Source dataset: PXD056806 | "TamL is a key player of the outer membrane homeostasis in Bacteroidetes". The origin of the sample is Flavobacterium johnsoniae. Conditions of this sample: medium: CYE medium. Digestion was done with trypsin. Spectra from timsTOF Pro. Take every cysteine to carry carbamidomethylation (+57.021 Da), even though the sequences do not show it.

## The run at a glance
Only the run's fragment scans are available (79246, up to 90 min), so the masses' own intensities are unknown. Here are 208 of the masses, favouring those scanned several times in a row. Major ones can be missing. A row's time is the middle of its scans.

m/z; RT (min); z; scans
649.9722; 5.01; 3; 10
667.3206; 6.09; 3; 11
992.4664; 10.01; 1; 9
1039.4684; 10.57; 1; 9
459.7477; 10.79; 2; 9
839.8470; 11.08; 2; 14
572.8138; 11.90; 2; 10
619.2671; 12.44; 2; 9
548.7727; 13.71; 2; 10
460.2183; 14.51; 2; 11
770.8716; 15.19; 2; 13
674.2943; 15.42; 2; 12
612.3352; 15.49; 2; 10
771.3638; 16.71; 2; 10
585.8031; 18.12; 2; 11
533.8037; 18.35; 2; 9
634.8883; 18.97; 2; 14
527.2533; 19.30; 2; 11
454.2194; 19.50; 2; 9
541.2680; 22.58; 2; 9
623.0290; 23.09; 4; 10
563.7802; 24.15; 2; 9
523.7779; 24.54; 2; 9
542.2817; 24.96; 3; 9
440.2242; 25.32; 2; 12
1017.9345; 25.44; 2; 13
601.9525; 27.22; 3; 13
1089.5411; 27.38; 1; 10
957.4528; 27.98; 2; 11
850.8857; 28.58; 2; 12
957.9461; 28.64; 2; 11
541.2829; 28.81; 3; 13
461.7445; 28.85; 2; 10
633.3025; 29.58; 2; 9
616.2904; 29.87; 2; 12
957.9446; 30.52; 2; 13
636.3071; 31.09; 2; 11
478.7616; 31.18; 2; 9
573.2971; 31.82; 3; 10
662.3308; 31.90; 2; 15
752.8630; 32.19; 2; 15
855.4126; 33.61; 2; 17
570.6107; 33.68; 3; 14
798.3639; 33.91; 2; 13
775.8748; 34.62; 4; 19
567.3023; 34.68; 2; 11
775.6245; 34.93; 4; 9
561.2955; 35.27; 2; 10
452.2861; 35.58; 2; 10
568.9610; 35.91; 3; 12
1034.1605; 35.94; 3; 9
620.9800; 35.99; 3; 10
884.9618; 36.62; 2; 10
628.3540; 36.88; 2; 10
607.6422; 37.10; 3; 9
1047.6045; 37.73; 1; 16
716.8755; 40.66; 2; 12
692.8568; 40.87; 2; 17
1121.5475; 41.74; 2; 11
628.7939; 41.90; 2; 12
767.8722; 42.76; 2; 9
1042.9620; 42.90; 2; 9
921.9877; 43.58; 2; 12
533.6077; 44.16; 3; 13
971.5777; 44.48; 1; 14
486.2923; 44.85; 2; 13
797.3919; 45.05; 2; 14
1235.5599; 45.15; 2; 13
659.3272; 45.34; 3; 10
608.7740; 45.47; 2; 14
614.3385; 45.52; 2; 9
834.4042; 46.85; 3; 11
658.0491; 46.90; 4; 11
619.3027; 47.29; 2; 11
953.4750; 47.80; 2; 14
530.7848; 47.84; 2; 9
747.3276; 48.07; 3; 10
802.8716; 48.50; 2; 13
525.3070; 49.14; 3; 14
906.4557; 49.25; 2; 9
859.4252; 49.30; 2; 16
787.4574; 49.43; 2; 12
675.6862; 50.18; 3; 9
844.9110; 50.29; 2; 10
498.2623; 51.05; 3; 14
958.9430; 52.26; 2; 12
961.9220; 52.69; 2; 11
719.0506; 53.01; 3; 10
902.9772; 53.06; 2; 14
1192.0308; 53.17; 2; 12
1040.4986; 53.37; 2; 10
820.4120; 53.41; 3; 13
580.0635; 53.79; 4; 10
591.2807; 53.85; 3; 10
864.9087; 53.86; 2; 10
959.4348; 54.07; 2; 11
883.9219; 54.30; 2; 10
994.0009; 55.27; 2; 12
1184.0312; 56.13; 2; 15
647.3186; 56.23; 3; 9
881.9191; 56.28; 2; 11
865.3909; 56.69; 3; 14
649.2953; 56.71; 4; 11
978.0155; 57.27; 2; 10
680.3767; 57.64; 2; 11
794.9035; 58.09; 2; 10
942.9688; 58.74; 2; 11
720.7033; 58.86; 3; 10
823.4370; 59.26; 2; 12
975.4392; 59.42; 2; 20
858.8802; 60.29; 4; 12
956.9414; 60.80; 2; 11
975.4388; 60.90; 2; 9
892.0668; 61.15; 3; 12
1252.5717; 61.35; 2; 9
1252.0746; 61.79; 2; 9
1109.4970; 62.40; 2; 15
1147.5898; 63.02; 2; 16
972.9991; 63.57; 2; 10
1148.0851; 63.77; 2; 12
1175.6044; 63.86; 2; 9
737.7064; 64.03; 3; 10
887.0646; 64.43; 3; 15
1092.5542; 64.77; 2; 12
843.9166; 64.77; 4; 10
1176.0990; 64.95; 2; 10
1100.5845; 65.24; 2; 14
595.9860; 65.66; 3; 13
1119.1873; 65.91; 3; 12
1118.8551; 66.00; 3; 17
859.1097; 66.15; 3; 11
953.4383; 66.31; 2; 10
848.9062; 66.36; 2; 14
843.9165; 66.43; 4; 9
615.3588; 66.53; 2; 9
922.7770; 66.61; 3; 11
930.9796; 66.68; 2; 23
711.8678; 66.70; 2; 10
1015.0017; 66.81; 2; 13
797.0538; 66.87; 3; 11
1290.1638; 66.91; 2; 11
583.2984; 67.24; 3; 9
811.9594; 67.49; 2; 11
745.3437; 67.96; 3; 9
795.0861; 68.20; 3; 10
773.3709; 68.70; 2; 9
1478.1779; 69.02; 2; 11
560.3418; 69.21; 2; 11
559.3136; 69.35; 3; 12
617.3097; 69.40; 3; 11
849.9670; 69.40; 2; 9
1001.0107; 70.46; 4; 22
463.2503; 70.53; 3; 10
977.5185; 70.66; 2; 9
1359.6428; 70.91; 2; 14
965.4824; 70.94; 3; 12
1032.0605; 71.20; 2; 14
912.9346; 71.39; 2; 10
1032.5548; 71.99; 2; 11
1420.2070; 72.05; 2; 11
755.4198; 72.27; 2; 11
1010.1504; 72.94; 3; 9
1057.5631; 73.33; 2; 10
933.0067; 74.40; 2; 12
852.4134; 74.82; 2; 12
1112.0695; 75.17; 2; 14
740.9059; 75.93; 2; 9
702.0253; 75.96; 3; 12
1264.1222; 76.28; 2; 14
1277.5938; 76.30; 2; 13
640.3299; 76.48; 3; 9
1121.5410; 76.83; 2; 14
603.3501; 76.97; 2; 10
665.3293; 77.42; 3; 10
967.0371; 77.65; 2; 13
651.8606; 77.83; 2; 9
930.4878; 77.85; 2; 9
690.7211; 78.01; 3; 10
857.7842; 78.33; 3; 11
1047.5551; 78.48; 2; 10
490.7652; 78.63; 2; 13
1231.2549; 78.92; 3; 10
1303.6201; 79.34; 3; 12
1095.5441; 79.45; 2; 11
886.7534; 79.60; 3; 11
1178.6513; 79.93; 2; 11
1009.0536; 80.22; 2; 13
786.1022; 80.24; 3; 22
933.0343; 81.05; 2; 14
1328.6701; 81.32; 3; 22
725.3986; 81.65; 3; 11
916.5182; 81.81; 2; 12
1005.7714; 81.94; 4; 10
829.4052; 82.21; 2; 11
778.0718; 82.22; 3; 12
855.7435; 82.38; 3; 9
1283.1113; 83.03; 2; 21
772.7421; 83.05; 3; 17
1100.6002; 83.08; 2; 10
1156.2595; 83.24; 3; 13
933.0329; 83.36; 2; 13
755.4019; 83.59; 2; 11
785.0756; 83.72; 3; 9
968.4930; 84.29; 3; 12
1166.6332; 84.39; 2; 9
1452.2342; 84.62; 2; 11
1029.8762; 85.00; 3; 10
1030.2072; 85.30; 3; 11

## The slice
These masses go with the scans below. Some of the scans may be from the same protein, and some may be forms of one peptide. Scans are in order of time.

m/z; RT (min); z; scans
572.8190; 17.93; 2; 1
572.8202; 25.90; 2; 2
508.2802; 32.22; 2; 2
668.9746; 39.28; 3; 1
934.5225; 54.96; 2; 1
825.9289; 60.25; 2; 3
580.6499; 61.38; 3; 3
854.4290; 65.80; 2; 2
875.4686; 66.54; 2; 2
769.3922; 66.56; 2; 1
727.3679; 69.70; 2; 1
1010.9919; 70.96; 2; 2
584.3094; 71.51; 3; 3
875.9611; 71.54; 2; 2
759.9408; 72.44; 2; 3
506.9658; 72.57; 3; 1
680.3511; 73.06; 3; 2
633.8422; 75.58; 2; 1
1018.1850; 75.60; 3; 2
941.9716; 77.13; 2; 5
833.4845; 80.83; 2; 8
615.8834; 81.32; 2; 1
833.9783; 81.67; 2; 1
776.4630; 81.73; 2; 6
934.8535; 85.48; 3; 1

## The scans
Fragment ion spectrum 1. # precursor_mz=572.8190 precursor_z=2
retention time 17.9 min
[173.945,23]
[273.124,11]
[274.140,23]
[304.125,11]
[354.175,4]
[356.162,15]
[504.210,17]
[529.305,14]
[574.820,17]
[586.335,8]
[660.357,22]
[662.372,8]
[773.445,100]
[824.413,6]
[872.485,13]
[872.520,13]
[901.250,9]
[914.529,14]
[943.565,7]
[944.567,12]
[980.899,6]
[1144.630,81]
Ranking:
1. SNAVIDEIRK (prob. 99%)
From: UspA domain protein (Fjoh_3232, A5FEX1) (or a close relative)
Matched peaks:
773.445  y6
1144.630  prec
660.357  y5
529.305  y9++
872.520  y7
273.124  b3
943.565  y8
824.413  b8-H2O
354.175  b4-H2O

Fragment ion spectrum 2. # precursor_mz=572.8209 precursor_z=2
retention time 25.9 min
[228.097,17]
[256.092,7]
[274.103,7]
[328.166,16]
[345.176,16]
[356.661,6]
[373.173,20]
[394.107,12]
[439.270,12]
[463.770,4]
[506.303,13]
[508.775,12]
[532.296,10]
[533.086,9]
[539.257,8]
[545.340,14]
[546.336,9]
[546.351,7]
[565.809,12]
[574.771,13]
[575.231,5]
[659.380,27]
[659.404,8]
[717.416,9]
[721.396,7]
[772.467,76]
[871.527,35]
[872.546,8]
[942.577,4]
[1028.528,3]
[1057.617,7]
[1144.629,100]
Ranking:
1. SN(deam)AVINEIRK (prob. 95%)
From: UspA domain protein (Fjoh_3232, A5FEX1)
Matched peaks:
1144.629  prec
772.467  y6
871.527  y7
659.380  y5
373.173  b4
345.176  a4
545.340  y4
256.092  b3-H2O
1057.617  y9
274.103  b3
942.577  y8

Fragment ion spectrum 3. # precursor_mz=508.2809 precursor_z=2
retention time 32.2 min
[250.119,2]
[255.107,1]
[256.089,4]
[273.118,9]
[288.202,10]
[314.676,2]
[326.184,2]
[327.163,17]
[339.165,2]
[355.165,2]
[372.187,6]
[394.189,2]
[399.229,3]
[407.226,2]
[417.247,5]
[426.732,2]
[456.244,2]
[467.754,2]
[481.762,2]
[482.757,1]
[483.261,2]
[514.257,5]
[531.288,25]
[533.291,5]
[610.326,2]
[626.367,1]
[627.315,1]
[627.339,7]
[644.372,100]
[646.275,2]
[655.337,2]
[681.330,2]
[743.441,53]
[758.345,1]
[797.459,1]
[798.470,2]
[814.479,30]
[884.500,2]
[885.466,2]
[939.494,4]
Ranking:
1. SNAVINEIR (prob. 99%)
From: UspA domain protein (Fjoh_3232, A5FEX1)
Matched peaks:
644.372  y5
743.441  y6
814.479  y7
531.288  y4
288.202  y2
273.118  b3
627.339  y5-NH3
372.187  b4
514.257  y4-NH3
417.247  y3
256.089  b3-NH3
456.244  int VINE
355.165  b4-NH3
626.367  y5-H2O
255.107  b3-H2O

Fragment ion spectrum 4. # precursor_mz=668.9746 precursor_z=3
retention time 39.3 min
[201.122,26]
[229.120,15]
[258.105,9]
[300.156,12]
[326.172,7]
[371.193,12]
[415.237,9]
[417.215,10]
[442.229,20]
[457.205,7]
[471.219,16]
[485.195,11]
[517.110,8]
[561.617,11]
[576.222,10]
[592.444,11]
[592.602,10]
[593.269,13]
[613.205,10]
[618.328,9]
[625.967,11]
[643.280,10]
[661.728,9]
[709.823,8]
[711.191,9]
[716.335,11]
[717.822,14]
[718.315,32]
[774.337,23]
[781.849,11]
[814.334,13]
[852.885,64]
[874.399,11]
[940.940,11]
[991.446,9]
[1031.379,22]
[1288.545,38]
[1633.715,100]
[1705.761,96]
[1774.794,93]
Ranking: not identified
Part of the spectrum fits: DLAAAQEQWEEDSKNNR/3 at m/z 668.64, with b2 229.120, b3 300.156, b4 371.193, b5 442.229, y5 618.328, y8 991.446, y13 1633.715

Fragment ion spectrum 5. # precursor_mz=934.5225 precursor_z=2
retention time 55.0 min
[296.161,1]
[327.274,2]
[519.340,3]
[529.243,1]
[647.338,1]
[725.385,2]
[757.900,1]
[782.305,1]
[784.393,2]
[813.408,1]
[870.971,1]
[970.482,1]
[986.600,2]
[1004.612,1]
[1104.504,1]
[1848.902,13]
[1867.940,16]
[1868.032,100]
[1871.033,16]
Ranking:
1. KILYACDTLSLSSIKR (prob. 60%)
From: UspA domain protein (Fjoh_3232, A5FEX1), if the peptide is right
Matched peaks:
1868.032  prec
327.274  a3
986.600  y9-H2O
1004.612  y9

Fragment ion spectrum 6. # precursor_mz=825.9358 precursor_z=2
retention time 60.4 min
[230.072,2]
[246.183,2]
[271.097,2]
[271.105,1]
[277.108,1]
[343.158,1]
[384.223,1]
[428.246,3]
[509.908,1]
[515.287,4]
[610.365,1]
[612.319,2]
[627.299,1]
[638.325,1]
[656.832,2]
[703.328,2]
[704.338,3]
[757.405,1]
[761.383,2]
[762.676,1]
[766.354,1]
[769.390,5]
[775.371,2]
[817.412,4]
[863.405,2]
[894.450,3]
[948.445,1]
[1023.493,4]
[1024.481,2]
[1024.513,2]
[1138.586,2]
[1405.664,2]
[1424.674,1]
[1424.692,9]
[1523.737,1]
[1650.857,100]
Ranking:
1. LLNSSIEKEFEDVK (prob. 99%)
From: UspA domain protein (Fjoh_3232, A5FEX1)
Matched peaks:
1650.857  prec
1424.692  y12
769.390  y13++
817.412  prec-NH3++
515.287  b5
1023.493  y8
428.246  b4
704.338  y12-NH3++
894.450  y7
1405.664  b12
246.183  y2
612.319  y10++
757.405  b7
610.365  b6-H2O
766.354  y6

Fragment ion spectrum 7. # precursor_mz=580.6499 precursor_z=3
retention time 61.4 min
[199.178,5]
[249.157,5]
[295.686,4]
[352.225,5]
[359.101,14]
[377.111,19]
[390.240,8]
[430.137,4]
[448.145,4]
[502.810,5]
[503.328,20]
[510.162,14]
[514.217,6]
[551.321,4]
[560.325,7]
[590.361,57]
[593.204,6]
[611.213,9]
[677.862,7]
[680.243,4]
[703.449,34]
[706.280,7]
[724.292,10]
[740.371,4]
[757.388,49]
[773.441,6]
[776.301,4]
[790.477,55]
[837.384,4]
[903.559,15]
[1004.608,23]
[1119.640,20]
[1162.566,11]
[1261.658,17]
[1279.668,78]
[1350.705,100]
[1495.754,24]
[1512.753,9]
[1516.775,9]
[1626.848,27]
Ranking:
1. ILYACDTLSLSSIKR (prob. 99%)
From: UspA domain protein (Fjoh_3232, A5FEX1)
Matched peaks:
1350.705  y12
1279.668  y11
590.361  y5
790.477  y7
757.388  y13++
703.449  y6
1626.848  y14
1495.754  y13-H2O
1004.608  y9
503.328  y4
1119.640  y10
377.111  int CDT
1261.658  y11-H2O
903.559  y8
359.101  int CDT-H2O
510.162  int YACD
390.240  b3
560.325  y10++
773.441  y7-NH3
199.178  a2
502.810  y9++
352.225  y6++
295.686  y5++
837.384  b7
551.321  y10-H2O++

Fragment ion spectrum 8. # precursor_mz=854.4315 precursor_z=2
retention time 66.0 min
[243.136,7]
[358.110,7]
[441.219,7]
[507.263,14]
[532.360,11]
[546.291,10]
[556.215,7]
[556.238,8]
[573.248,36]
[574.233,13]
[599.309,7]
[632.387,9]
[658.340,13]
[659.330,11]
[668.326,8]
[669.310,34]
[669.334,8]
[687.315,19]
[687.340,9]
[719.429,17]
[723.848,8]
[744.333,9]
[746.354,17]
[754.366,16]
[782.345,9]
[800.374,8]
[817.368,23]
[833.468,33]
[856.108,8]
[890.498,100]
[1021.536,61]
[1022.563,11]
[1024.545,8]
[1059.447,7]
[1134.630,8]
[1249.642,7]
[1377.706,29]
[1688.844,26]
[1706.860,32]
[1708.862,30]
Ranking:
1. SLEQDLMGNSTTAVIK at M+1 (prob. 75%)
2. SLEQ(deam)DLMGNSTTAVIK (prob. 15%)
From: UspA domain protein (Fjoh_3232, A5FEX1)
Matched peaks for the first candidate:
890.498  y9
1021.536  y10
573.248  b5
669.310  b6-NH3
833.468  y8
1706.860  prec
1377.706  y13
817.368  b7
719.429  y7
632.387  y6
669.334  b6-H2O isotope
668.326  b6-H2O
1134.630  y11
556.215  b5-NH3
1249.642  y12

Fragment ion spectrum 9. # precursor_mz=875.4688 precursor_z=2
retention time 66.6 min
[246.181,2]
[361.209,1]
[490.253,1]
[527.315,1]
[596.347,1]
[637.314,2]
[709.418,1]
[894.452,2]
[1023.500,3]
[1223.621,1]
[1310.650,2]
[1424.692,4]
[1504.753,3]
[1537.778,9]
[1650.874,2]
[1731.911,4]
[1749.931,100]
Relative to scan 6, the neutral mass is about 99.07 Da heavier. Shared peaks include that scan's y2, y7, y8 and y12. Shifted by that mass: that scan's b4 to 527.315 (b5 here), b12 to 1504.753 (b13 here).
Ranking:
1. VLLNSSIEKEFEDVK (prob. 99%)
From: UspA domain protein (Fjoh_3232, A5FEX1)
Matched peaks:
1749.931  prec
1537.778  y13
1424.692  y12
1023.500  y8
1504.753  b13
637.314  y5
1650.874  y14
894.452  y7
1310.650  y11
246.181  y2
361.209  y3
527.315  b5
596.347  b6-H2O
490.253  y4
709.418  b7-H2O
1223.621  y10

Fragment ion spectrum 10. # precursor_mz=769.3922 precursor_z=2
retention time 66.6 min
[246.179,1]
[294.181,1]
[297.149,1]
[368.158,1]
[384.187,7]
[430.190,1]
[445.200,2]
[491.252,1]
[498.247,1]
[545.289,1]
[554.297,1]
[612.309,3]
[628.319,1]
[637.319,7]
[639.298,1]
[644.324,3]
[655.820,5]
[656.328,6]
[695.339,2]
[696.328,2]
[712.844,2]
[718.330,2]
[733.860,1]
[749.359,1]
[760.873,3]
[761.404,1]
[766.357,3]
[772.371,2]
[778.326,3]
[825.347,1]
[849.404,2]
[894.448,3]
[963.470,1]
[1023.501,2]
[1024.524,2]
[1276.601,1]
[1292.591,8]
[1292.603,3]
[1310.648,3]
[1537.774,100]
Against scan 6, this peptide measures about 113.09 Da lighter. Recurring here: that scan's y2, y6, y7, y8 and y10++. Shifted by that mass, divided by the ion's charge: that scan's b7 to 644.324 (b6 here), b12 to 1292.603 (b11 here), y13++ to 712.844 (y12++ here).
Ranking:
1. LNSSIEKEFEDVK (prob. 99%)
From: UspA domain protein (Fjoh_3232, A5FEX1)
Matched peaks:
1537.774  prec
384.187  b4-H2O
637.319  y5
656.328  y11++ isotope
655.820  y11++
894.448  y7
612.309  y10++
760.873  prec-NH3++
1310.648  y11
766.357  y6
1292.603  b11
644.324  b6
712.844  y12++
1023.501  y8
696.328  b12++
246.179  y2
297.149  b3-H2O
498.247  b5-NH3

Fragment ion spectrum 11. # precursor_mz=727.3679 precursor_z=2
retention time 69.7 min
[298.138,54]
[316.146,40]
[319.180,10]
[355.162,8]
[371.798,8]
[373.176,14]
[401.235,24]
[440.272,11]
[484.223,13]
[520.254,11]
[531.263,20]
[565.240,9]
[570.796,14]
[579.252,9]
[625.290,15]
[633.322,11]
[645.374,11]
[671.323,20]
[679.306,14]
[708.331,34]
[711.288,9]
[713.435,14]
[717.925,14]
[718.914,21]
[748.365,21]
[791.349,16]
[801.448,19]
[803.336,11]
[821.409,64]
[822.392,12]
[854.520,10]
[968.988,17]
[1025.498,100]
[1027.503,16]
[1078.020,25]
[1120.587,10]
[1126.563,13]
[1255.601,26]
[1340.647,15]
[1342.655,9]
Ranking:
1. ISDIGFIMETEAK (prob. 90%)
From: Methionine aminopeptidase (map, A0A1M7DSH5)
Matched peaks:
1025.498  y9
821.409  y7
298.138  b3-H2O
316.146  b3
708.331  y6
1340.647  y12
633.322  b6
1120.587  y10-H2O

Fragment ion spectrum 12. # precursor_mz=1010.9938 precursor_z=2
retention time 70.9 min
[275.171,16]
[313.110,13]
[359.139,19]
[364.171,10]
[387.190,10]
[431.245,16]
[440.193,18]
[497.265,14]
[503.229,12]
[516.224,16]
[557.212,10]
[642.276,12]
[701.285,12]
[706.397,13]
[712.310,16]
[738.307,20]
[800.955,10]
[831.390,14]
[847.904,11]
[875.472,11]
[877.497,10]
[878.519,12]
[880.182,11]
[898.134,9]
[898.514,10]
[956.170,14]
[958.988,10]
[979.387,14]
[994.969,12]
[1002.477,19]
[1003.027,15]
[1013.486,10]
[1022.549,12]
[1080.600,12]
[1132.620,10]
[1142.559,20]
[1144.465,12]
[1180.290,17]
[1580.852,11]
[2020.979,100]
Ranking:
1. FEYTTDNAAMIGIVGYQK (prob. 60%)
From: tRNA N6-adenosine threonylcarbamoyltransferase (tsaD, A5FB27), if the peptide is right
Matched peaks:
2020.979  prec
1002.477  prec-NH3++
275.171  y2
1144.465  b10
642.276  b5
877.497  y8

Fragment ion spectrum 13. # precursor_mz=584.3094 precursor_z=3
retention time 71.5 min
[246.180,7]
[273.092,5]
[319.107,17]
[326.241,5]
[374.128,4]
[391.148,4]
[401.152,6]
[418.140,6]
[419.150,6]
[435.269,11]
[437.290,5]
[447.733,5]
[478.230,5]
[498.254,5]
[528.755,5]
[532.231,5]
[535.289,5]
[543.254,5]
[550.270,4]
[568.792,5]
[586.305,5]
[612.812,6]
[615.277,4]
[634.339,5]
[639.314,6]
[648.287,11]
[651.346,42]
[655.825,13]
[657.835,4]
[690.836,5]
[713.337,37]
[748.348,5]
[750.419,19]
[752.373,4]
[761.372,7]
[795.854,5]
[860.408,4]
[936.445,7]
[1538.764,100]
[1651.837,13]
Against scan 9, the neutral mass is about 0.98 Da heavier. Shared peaks include that scan's y2. Moved by the same mass: scan 9's y13 to 1538.764, y14 to 1651.837.
Ranking:
1. VLLN(deam)SSIEKEFEDVK (prob. 99%)
From: UspA domain protein (Fjoh_3232, A5FEX1)
Matched peaks:
1538.764  y13
713.337  y12++
655.825  y11++
1651.837  y14
761.372  y13-NH3++
246.180  y2
447.733  y7++
568.792  y9++
326.241  b3
748.348  y6-H2O

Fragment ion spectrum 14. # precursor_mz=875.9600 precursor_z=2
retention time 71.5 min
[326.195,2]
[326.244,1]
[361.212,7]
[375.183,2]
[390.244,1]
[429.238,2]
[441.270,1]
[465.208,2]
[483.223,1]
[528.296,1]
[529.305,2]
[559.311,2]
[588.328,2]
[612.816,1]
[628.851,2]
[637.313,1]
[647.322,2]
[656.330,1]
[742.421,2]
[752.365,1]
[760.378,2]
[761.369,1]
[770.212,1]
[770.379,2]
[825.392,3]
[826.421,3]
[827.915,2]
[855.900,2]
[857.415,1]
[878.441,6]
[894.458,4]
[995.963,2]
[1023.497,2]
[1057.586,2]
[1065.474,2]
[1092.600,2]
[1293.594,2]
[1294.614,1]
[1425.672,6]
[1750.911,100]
Relative to scan 9, this peptide measures about 0.98 Da heavier. Recurring here: that scan's y3, y5, y7 and y8. Moved by the same mass: that scan's b5 to 528.296, y12 to 1425.672.
Ranking:
1. VLLN(deam)SSIEKEFEDVK (prob. 98%)
From: UspA domain protein (Fjoh_3232, A5FEX1)
Matched peaks:
1750.911  prec
361.212  y3
1425.672  y12
894.458  y7
826.421  y14++
647.322  y11-NH3++
1023.497  y8
326.244  b3
528.296  b5
761.369  y13-NH3++
441.270  b4
637.313  y5

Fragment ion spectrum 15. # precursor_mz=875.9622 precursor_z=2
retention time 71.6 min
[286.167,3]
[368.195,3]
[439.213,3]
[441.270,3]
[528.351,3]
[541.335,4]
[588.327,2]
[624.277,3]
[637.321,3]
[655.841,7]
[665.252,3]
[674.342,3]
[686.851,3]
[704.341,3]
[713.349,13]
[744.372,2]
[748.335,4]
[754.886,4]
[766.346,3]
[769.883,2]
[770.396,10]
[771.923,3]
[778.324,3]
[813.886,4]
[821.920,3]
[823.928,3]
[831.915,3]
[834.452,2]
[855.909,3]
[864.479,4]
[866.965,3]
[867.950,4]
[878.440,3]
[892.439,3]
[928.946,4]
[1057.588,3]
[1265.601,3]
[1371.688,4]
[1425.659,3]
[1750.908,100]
Ranking:
1. VLLN(deam)SSIEKEFEDVK (prob. 45%)
From: UspA domain protein (Fjoh_3232, A5FEX1), if the peptide is right
Matched peaks:
1750.908  prec
713.349  y12++
1425.659  y12
439.213  y7-NH3++
866.965  prec-H2O++
686.851  b12-H2O++
441.270  b4
704.341  y12-H2O++
637.321  y5
769.883  y13++
744.372  b13-H2O++

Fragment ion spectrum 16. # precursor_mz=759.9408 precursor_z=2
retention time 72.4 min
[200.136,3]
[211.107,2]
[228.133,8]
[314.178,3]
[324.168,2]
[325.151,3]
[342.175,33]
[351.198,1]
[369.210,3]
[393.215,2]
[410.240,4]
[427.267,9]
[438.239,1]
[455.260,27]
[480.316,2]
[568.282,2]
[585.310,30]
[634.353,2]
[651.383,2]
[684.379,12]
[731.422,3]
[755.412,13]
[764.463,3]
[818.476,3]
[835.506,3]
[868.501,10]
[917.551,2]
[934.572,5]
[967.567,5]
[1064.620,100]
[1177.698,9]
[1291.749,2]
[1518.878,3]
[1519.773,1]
Ranking:
1. NLNIPVLAVPQNAR (prob. 99%)
From: UspA domain protein (Fjoh_3232, A5FEX1)
Matched peaks:
1064.620  y10
342.175  b3
585.310  y5
455.260  b4
755.412  y7
684.379  y6
868.501  y8
427.267  a4
1177.698  y11
228.133  b2
934.572  b9
967.567  y9
764.463  b7
835.506  b8
314.178  a3
1518.878  prec
325.151  b3-NH3
200.136  a2
818.476  b8-NH3
1291.749  y12
634.353  b6-NH3
651.383  b6
211.107  b2-NH3
324.168  b3-H2O
480.316  int PVLAV
917.551  b9-NH3
568.282  y5-NH3
438.239  b4-NH3

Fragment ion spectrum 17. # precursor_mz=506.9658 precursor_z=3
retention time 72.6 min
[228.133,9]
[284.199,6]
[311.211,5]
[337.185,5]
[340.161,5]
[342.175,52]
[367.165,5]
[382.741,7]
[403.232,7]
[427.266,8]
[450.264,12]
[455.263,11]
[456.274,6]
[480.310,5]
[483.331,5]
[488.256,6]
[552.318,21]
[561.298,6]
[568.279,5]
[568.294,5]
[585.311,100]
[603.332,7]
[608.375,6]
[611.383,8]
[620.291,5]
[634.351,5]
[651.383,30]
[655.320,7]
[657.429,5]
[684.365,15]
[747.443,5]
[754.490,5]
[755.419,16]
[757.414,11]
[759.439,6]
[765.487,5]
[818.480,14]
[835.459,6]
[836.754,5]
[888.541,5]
The same neutral mass as scan 16, in a different charge state and at about the same time. Recurring here: that scan's b2, b3, b4, b6, y5 and y7.
Ranking:
1. NLNIPVLAVPQNAR (prob. 99%)
From: UspA domain protein (Fjoh_3232, A5FEX1)
Matched peaks:
585.311  y5
342.175  b3
651.383  b6
552.318  b5
755.419  y7
818.480  b8-NH3
455.263  b4
228.133  b2
427.266  a4
284.199  int VLA
488.256  y4
747.443  b7-NH3
568.279  y5-NH3
634.351  b6-NH3
340.161  int PQN

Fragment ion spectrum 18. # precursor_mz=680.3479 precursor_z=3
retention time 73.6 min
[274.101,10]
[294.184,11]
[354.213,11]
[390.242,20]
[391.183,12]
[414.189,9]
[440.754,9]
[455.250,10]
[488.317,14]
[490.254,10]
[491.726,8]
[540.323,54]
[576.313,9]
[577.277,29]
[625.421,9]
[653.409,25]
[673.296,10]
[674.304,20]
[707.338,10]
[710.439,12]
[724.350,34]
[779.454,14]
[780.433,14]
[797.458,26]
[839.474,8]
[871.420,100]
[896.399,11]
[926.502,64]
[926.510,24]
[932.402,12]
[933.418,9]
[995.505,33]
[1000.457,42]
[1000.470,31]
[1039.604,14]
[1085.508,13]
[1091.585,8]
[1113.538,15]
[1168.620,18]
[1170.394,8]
Ranking:
1. RVIGNLGSEIEFFSVDEK (prob. 90%)
From: UspA domain protein (Fjoh_3232, A5FEX1)
Matched peaks:
871.420  y7
926.502  b9
540.323  b5
1000.457  y8
724.350  y6
577.277  y5
797.458  b8
653.409  b6
1168.620  b11
1113.538  y9
1039.604  b10
779.454  b8-H2O
780.433  b8-NH3
710.439  b7
391.183  y3
455.250  b9-NH3++
274.101  int GSE
707.338  y6-NH3
490.254  y4
576.313  b11-NH3++
491.726  y8-H2O++

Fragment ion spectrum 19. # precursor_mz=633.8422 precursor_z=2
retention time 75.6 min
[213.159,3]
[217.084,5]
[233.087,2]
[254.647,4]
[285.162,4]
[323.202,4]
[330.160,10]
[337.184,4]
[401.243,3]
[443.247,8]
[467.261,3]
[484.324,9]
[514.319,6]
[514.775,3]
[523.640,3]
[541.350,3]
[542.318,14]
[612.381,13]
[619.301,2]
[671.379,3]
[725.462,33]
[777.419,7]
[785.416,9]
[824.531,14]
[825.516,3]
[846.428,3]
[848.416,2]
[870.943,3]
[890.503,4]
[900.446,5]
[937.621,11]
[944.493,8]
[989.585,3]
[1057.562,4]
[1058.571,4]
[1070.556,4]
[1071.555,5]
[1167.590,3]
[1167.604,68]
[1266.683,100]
Ranking:
1. VPGLDFSFSGLK (prob. 90%)
From: tRNA N6-adenosine threonylcarbamoyltransferase (tsaD, A5FB27)
Matched peaks:
1167.604  y11
785.416  y7
1071.555  y10 isotope
900.446  y8
1070.556  y10
Further peaks fit a co-eluting peptide: TDLIVIQPLVR/2 at m/z 633.89, with b2 217.084, b4 443.247, y4 484.324, b5 542.318, y5 612.381, y6 725.462, y7 824.531, y8 937.621

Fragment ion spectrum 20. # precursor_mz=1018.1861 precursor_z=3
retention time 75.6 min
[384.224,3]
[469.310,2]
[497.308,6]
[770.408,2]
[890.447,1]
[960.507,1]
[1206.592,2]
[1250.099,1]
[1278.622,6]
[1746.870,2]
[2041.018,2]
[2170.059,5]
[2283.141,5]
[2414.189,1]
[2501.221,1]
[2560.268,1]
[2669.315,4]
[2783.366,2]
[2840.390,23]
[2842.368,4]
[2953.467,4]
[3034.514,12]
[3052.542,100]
Ranking:
1. VIGNLGSEIEFFSVDEKLDEIKEEQGK (prob. 90%)
From: UspA domain protein (Fjoh_3232, A5FEX1)
Matched peaks:
3052.542  prec
2840.390  y25
1278.622  y22++
497.308  b5
2283.141  y19
2170.059  y18
2669.315  y23
2953.467  y26
384.224  b4
1206.592  y20++
469.310  a5
1746.870  y15
2041.018  y17
770.408  b8
2783.366  y24
1250.099  y21++
960.507  y8

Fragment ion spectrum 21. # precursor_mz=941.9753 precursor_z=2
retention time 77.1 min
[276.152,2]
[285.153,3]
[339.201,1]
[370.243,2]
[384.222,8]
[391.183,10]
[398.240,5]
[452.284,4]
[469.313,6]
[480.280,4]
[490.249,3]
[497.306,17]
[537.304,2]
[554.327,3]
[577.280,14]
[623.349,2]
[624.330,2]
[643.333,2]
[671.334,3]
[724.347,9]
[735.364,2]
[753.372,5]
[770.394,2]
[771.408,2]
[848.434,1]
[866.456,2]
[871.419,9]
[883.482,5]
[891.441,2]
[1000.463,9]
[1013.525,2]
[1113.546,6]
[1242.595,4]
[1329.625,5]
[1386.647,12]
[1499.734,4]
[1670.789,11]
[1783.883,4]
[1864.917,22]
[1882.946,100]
Against scan 18, this peptide measures about 156.09 Da lighter. Shared peaks include that scan's y3, y4, y5, y6, y7, y8 and y9.
Ranking:
1. VIGNLGSEIEFFSVDEK (prob. 99%)
From: UspA domain protein (Fjoh_3232, A5FEX1)
Matched peaks:
1882.946  prec
497.306  b5
577.280  y5
1386.647  y12
1670.789  y15
391.183  y3
1000.463  y8
871.419  y7
724.347  y6
384.222  b4
469.313  a5
1113.546  y9
753.372  b8-NH3
883.482  b9
398.240  int IGNL
1329.625  y11
480.280  b5-NH3
1783.883  y16
1242.595  y10
1499.734  y13
490.249  y4
554.327  b6
276.152  y2
624.330  b7-NH3
866.456  b9-NH3
537.304  b6-NH3
623.349  b7-H2O
770.394  b8

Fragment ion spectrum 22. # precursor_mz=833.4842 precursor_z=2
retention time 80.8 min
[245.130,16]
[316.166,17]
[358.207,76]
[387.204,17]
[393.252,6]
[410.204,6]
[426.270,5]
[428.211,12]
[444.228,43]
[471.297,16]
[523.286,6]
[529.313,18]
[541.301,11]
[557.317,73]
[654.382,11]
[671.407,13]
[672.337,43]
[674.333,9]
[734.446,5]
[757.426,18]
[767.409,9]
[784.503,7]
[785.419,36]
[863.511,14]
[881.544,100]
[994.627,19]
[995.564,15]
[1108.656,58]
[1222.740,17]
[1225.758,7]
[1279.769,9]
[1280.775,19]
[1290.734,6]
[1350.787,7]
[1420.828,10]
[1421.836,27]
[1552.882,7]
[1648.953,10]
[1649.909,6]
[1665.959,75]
Ranking:
1. IMAAGLDIPLLSIPKN (prob. 99%)
From: UspA domain protein (Fjoh_3232, A5FEX1)
Matched peaks:
881.544  y8
358.207  y3
1665.959  prec
557.317  b6
1108.656  b11
444.228  b5
672.337  b7
785.419  b8
1421.836  y14
994.627  y9
529.313  a6
757.426  a8
1222.740  y11
316.166  b3
387.204  b4
471.297  y4
245.130  b2
995.564  b10
671.407  y6
541.301  y5-NH3
654.382  y6-NH3
767.409  b8-H2O
1279.769  y12
1350.787  y13
1552.882  y15
784.503  y7
1290.734  b13-H2O
426.270  int SIPK

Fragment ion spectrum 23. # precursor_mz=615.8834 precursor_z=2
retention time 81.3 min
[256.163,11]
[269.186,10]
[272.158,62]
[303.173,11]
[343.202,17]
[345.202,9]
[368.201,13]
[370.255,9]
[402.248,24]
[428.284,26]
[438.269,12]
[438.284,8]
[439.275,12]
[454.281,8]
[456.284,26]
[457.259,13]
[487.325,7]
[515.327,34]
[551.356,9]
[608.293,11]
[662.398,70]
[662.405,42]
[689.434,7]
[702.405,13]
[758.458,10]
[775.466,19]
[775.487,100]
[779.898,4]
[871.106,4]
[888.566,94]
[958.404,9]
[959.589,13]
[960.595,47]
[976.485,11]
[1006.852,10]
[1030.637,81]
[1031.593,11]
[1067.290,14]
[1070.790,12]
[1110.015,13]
Ranking:
1. SLAAILFLVQR (prob. 99%)
From: Transporter, SSS family (SAMN05444388_11019, A0A1M5SIZ8)
Matched peaks:
775.487  y6
888.566  y7
1030.637  y9
662.398  y5
272.158  b3
515.327  y4
428.284  a5
456.284  b5
402.248  y3
343.202  b4
959.589  y8
438.269  b5-H2O
303.173  y2
758.458  y6-NH3
551.356  b6-H2O
487.325  int ILFL

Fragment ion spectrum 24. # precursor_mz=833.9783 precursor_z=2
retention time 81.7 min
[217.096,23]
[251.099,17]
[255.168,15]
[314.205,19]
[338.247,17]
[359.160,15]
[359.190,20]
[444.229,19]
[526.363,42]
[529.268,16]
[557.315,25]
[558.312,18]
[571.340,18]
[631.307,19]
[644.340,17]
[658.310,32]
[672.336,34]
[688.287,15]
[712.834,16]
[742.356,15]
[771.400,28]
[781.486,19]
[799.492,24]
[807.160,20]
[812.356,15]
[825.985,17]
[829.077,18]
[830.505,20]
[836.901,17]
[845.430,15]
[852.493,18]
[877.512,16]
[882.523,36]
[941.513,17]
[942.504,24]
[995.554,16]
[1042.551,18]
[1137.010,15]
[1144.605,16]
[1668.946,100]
Ranking: no reliable match

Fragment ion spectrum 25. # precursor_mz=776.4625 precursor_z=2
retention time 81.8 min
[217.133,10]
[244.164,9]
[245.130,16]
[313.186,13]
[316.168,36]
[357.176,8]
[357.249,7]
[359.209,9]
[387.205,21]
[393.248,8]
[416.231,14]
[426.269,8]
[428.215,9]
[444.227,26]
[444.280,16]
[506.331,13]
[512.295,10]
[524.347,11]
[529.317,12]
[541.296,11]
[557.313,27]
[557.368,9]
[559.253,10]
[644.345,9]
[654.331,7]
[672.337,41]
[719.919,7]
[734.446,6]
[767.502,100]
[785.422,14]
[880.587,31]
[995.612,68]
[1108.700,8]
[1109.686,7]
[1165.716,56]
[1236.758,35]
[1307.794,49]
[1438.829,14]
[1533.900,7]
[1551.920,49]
Against scan 22, this peptide measures about 114.04 Da lighter. Recurring here: scan 22's b2, b3, b4, b5, b6, b7 and b8. Shifted by that mass: scan 22's y3 to 244.164 (y2 here), y4 to 357.249 (y3 here), y6 to 557.368 (y5 here), y8 to 767.502 (y7 here), y9 to 880.587 (y8 here).
Ranking:
1. IMAAGLDIPLLSIPK (prob. 99%)
From: UspA domain protein (Fjoh_3232, A5FEX1)
Matched peaks:
767.502  y7
995.612  y9
1165.716  y11
1551.920  prec
1307.794  y13
672.337  b7
316.168  b3
1236.758  y12
880.587  y8
557.313  b6
444.227  b5
387.205  b4
444.280  y4
245.130  b2
785.422  b8
416.231  a5
1438.829  y14
313.186  int AAGL
529.317  a6
524.347  int PLLSI
217.133  a2
244.164  y2
644.345  a7
359.209  a4
557.368  y5
357.176  int AGLD
1108.700  y10
426.269  y4-H2O
719.919  y14++
357.249  y3
654.331  b7-H2O

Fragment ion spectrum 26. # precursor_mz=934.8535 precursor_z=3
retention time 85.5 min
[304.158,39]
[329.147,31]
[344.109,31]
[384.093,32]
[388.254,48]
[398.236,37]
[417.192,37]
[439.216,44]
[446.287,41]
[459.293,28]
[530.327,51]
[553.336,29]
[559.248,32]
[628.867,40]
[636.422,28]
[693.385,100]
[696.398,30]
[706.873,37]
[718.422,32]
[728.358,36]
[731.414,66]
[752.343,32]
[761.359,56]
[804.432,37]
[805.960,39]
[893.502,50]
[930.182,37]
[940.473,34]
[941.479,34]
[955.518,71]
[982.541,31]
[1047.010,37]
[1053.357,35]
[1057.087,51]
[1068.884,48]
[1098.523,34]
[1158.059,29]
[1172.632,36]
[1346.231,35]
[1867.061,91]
Ranking:
1. IPPLTIIAATNFSSIANNAVTYAAGLAK (prob. 60%)
From: UspA domain protein (Fjoh_3232, A5FEX1), if the peptide is right
Matched peaks:
693.385  y7
530.327  y6
893.502  y9
388.254  y4
459.293  y5

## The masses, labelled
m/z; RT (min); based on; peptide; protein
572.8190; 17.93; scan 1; SNAVIDEIRK; UspA domain protein (A5FEX1) (or a close relative)
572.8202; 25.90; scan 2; SN(deam)AVINEIRK; UspA domain protein (A5FEX1)
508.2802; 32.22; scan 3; SNAVINEIR; UspA domain protein (A5FEX1)
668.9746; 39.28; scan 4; unlabelled; -
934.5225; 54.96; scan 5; KILYACDTLSLSSIKR (uncertain); UspA domain protein (A5FEX1), if the peptide is right
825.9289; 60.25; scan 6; LLNSSIEKEFEDVK; UspA domain protein (A5FEX1)
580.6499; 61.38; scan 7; ILYACDTLSLSSIKR; UspA domain protein (A5FEX1)
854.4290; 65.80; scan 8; SLEQDLMGNSTTAVIK at M+1 (uncertain); UspA domain protein (A5FEX1)
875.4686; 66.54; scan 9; VLLNSSIEKEFEDVK; UspA domain protein (A5FEX1)
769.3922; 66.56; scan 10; LNSSIEKEFEDVK; UspA domain protein (A5FEX1)
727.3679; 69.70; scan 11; ISDIGFIMETEAK; map
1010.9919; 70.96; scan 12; FEYTTDNAAMIGIVGYQK (uncertain); tsaD, if the peptide is right
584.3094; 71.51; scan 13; VLLN(deam)SSIEKEFEDVK; UspA domain protein (A5FEX1)
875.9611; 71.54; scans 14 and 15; VLLN(deam)SSIEKEFEDVK; UspA domain protein (A5FEX1)
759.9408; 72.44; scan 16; NLNIPVLAVPQNAR; UspA domain protein (A5FEX1)
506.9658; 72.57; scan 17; NLNIPVLAVPQNAR; UspA domain protein (A5FEX1)
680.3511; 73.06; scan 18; RVIGNLGSEIEFFSVDEK; UspA domain protein (A5FEX1)
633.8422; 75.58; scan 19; VPGLDFSFSGLK; tsaD
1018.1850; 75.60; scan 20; VIGNLGSEIEFFSVDEKLDEIKEEQGK; UspA domain protein (A5FEX1)
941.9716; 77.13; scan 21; VIGNLGSEIEFFSVDEK; UspA domain protein (A5FEX1)
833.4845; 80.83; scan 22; IMAAGLDIPLLSIPKN; UspA domain protein (A5FEX1)
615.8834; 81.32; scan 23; SLAAILFLVQR; Transporter, SSS family (A0A1M5SIZ8)
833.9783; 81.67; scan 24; unlabelled; -
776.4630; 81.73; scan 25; IMAAGLDIPLLSIPK; UspA domain protein (A5FEX1)
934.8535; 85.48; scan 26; IPPLTIIAATNFSSIANNAVTYAAGLAK (uncertain); UspA domain protein (A5FEX1), if the peptide is right

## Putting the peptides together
- Scans 1, 2, 3, 6, 7, 8, 9, 10, 13, 14, 16, 17, 18, 20, 21, 22 and 25: 14 peptides of UspA domain protein (Fjoh_3232, A5FEX1). These scans cover residues 116-145, 152-166, 172-214, 222-231 and 262-277 of its 277 residues. 1 of the peptides could also come from a close relative. Scans 5, 15 and 26 may belong here too.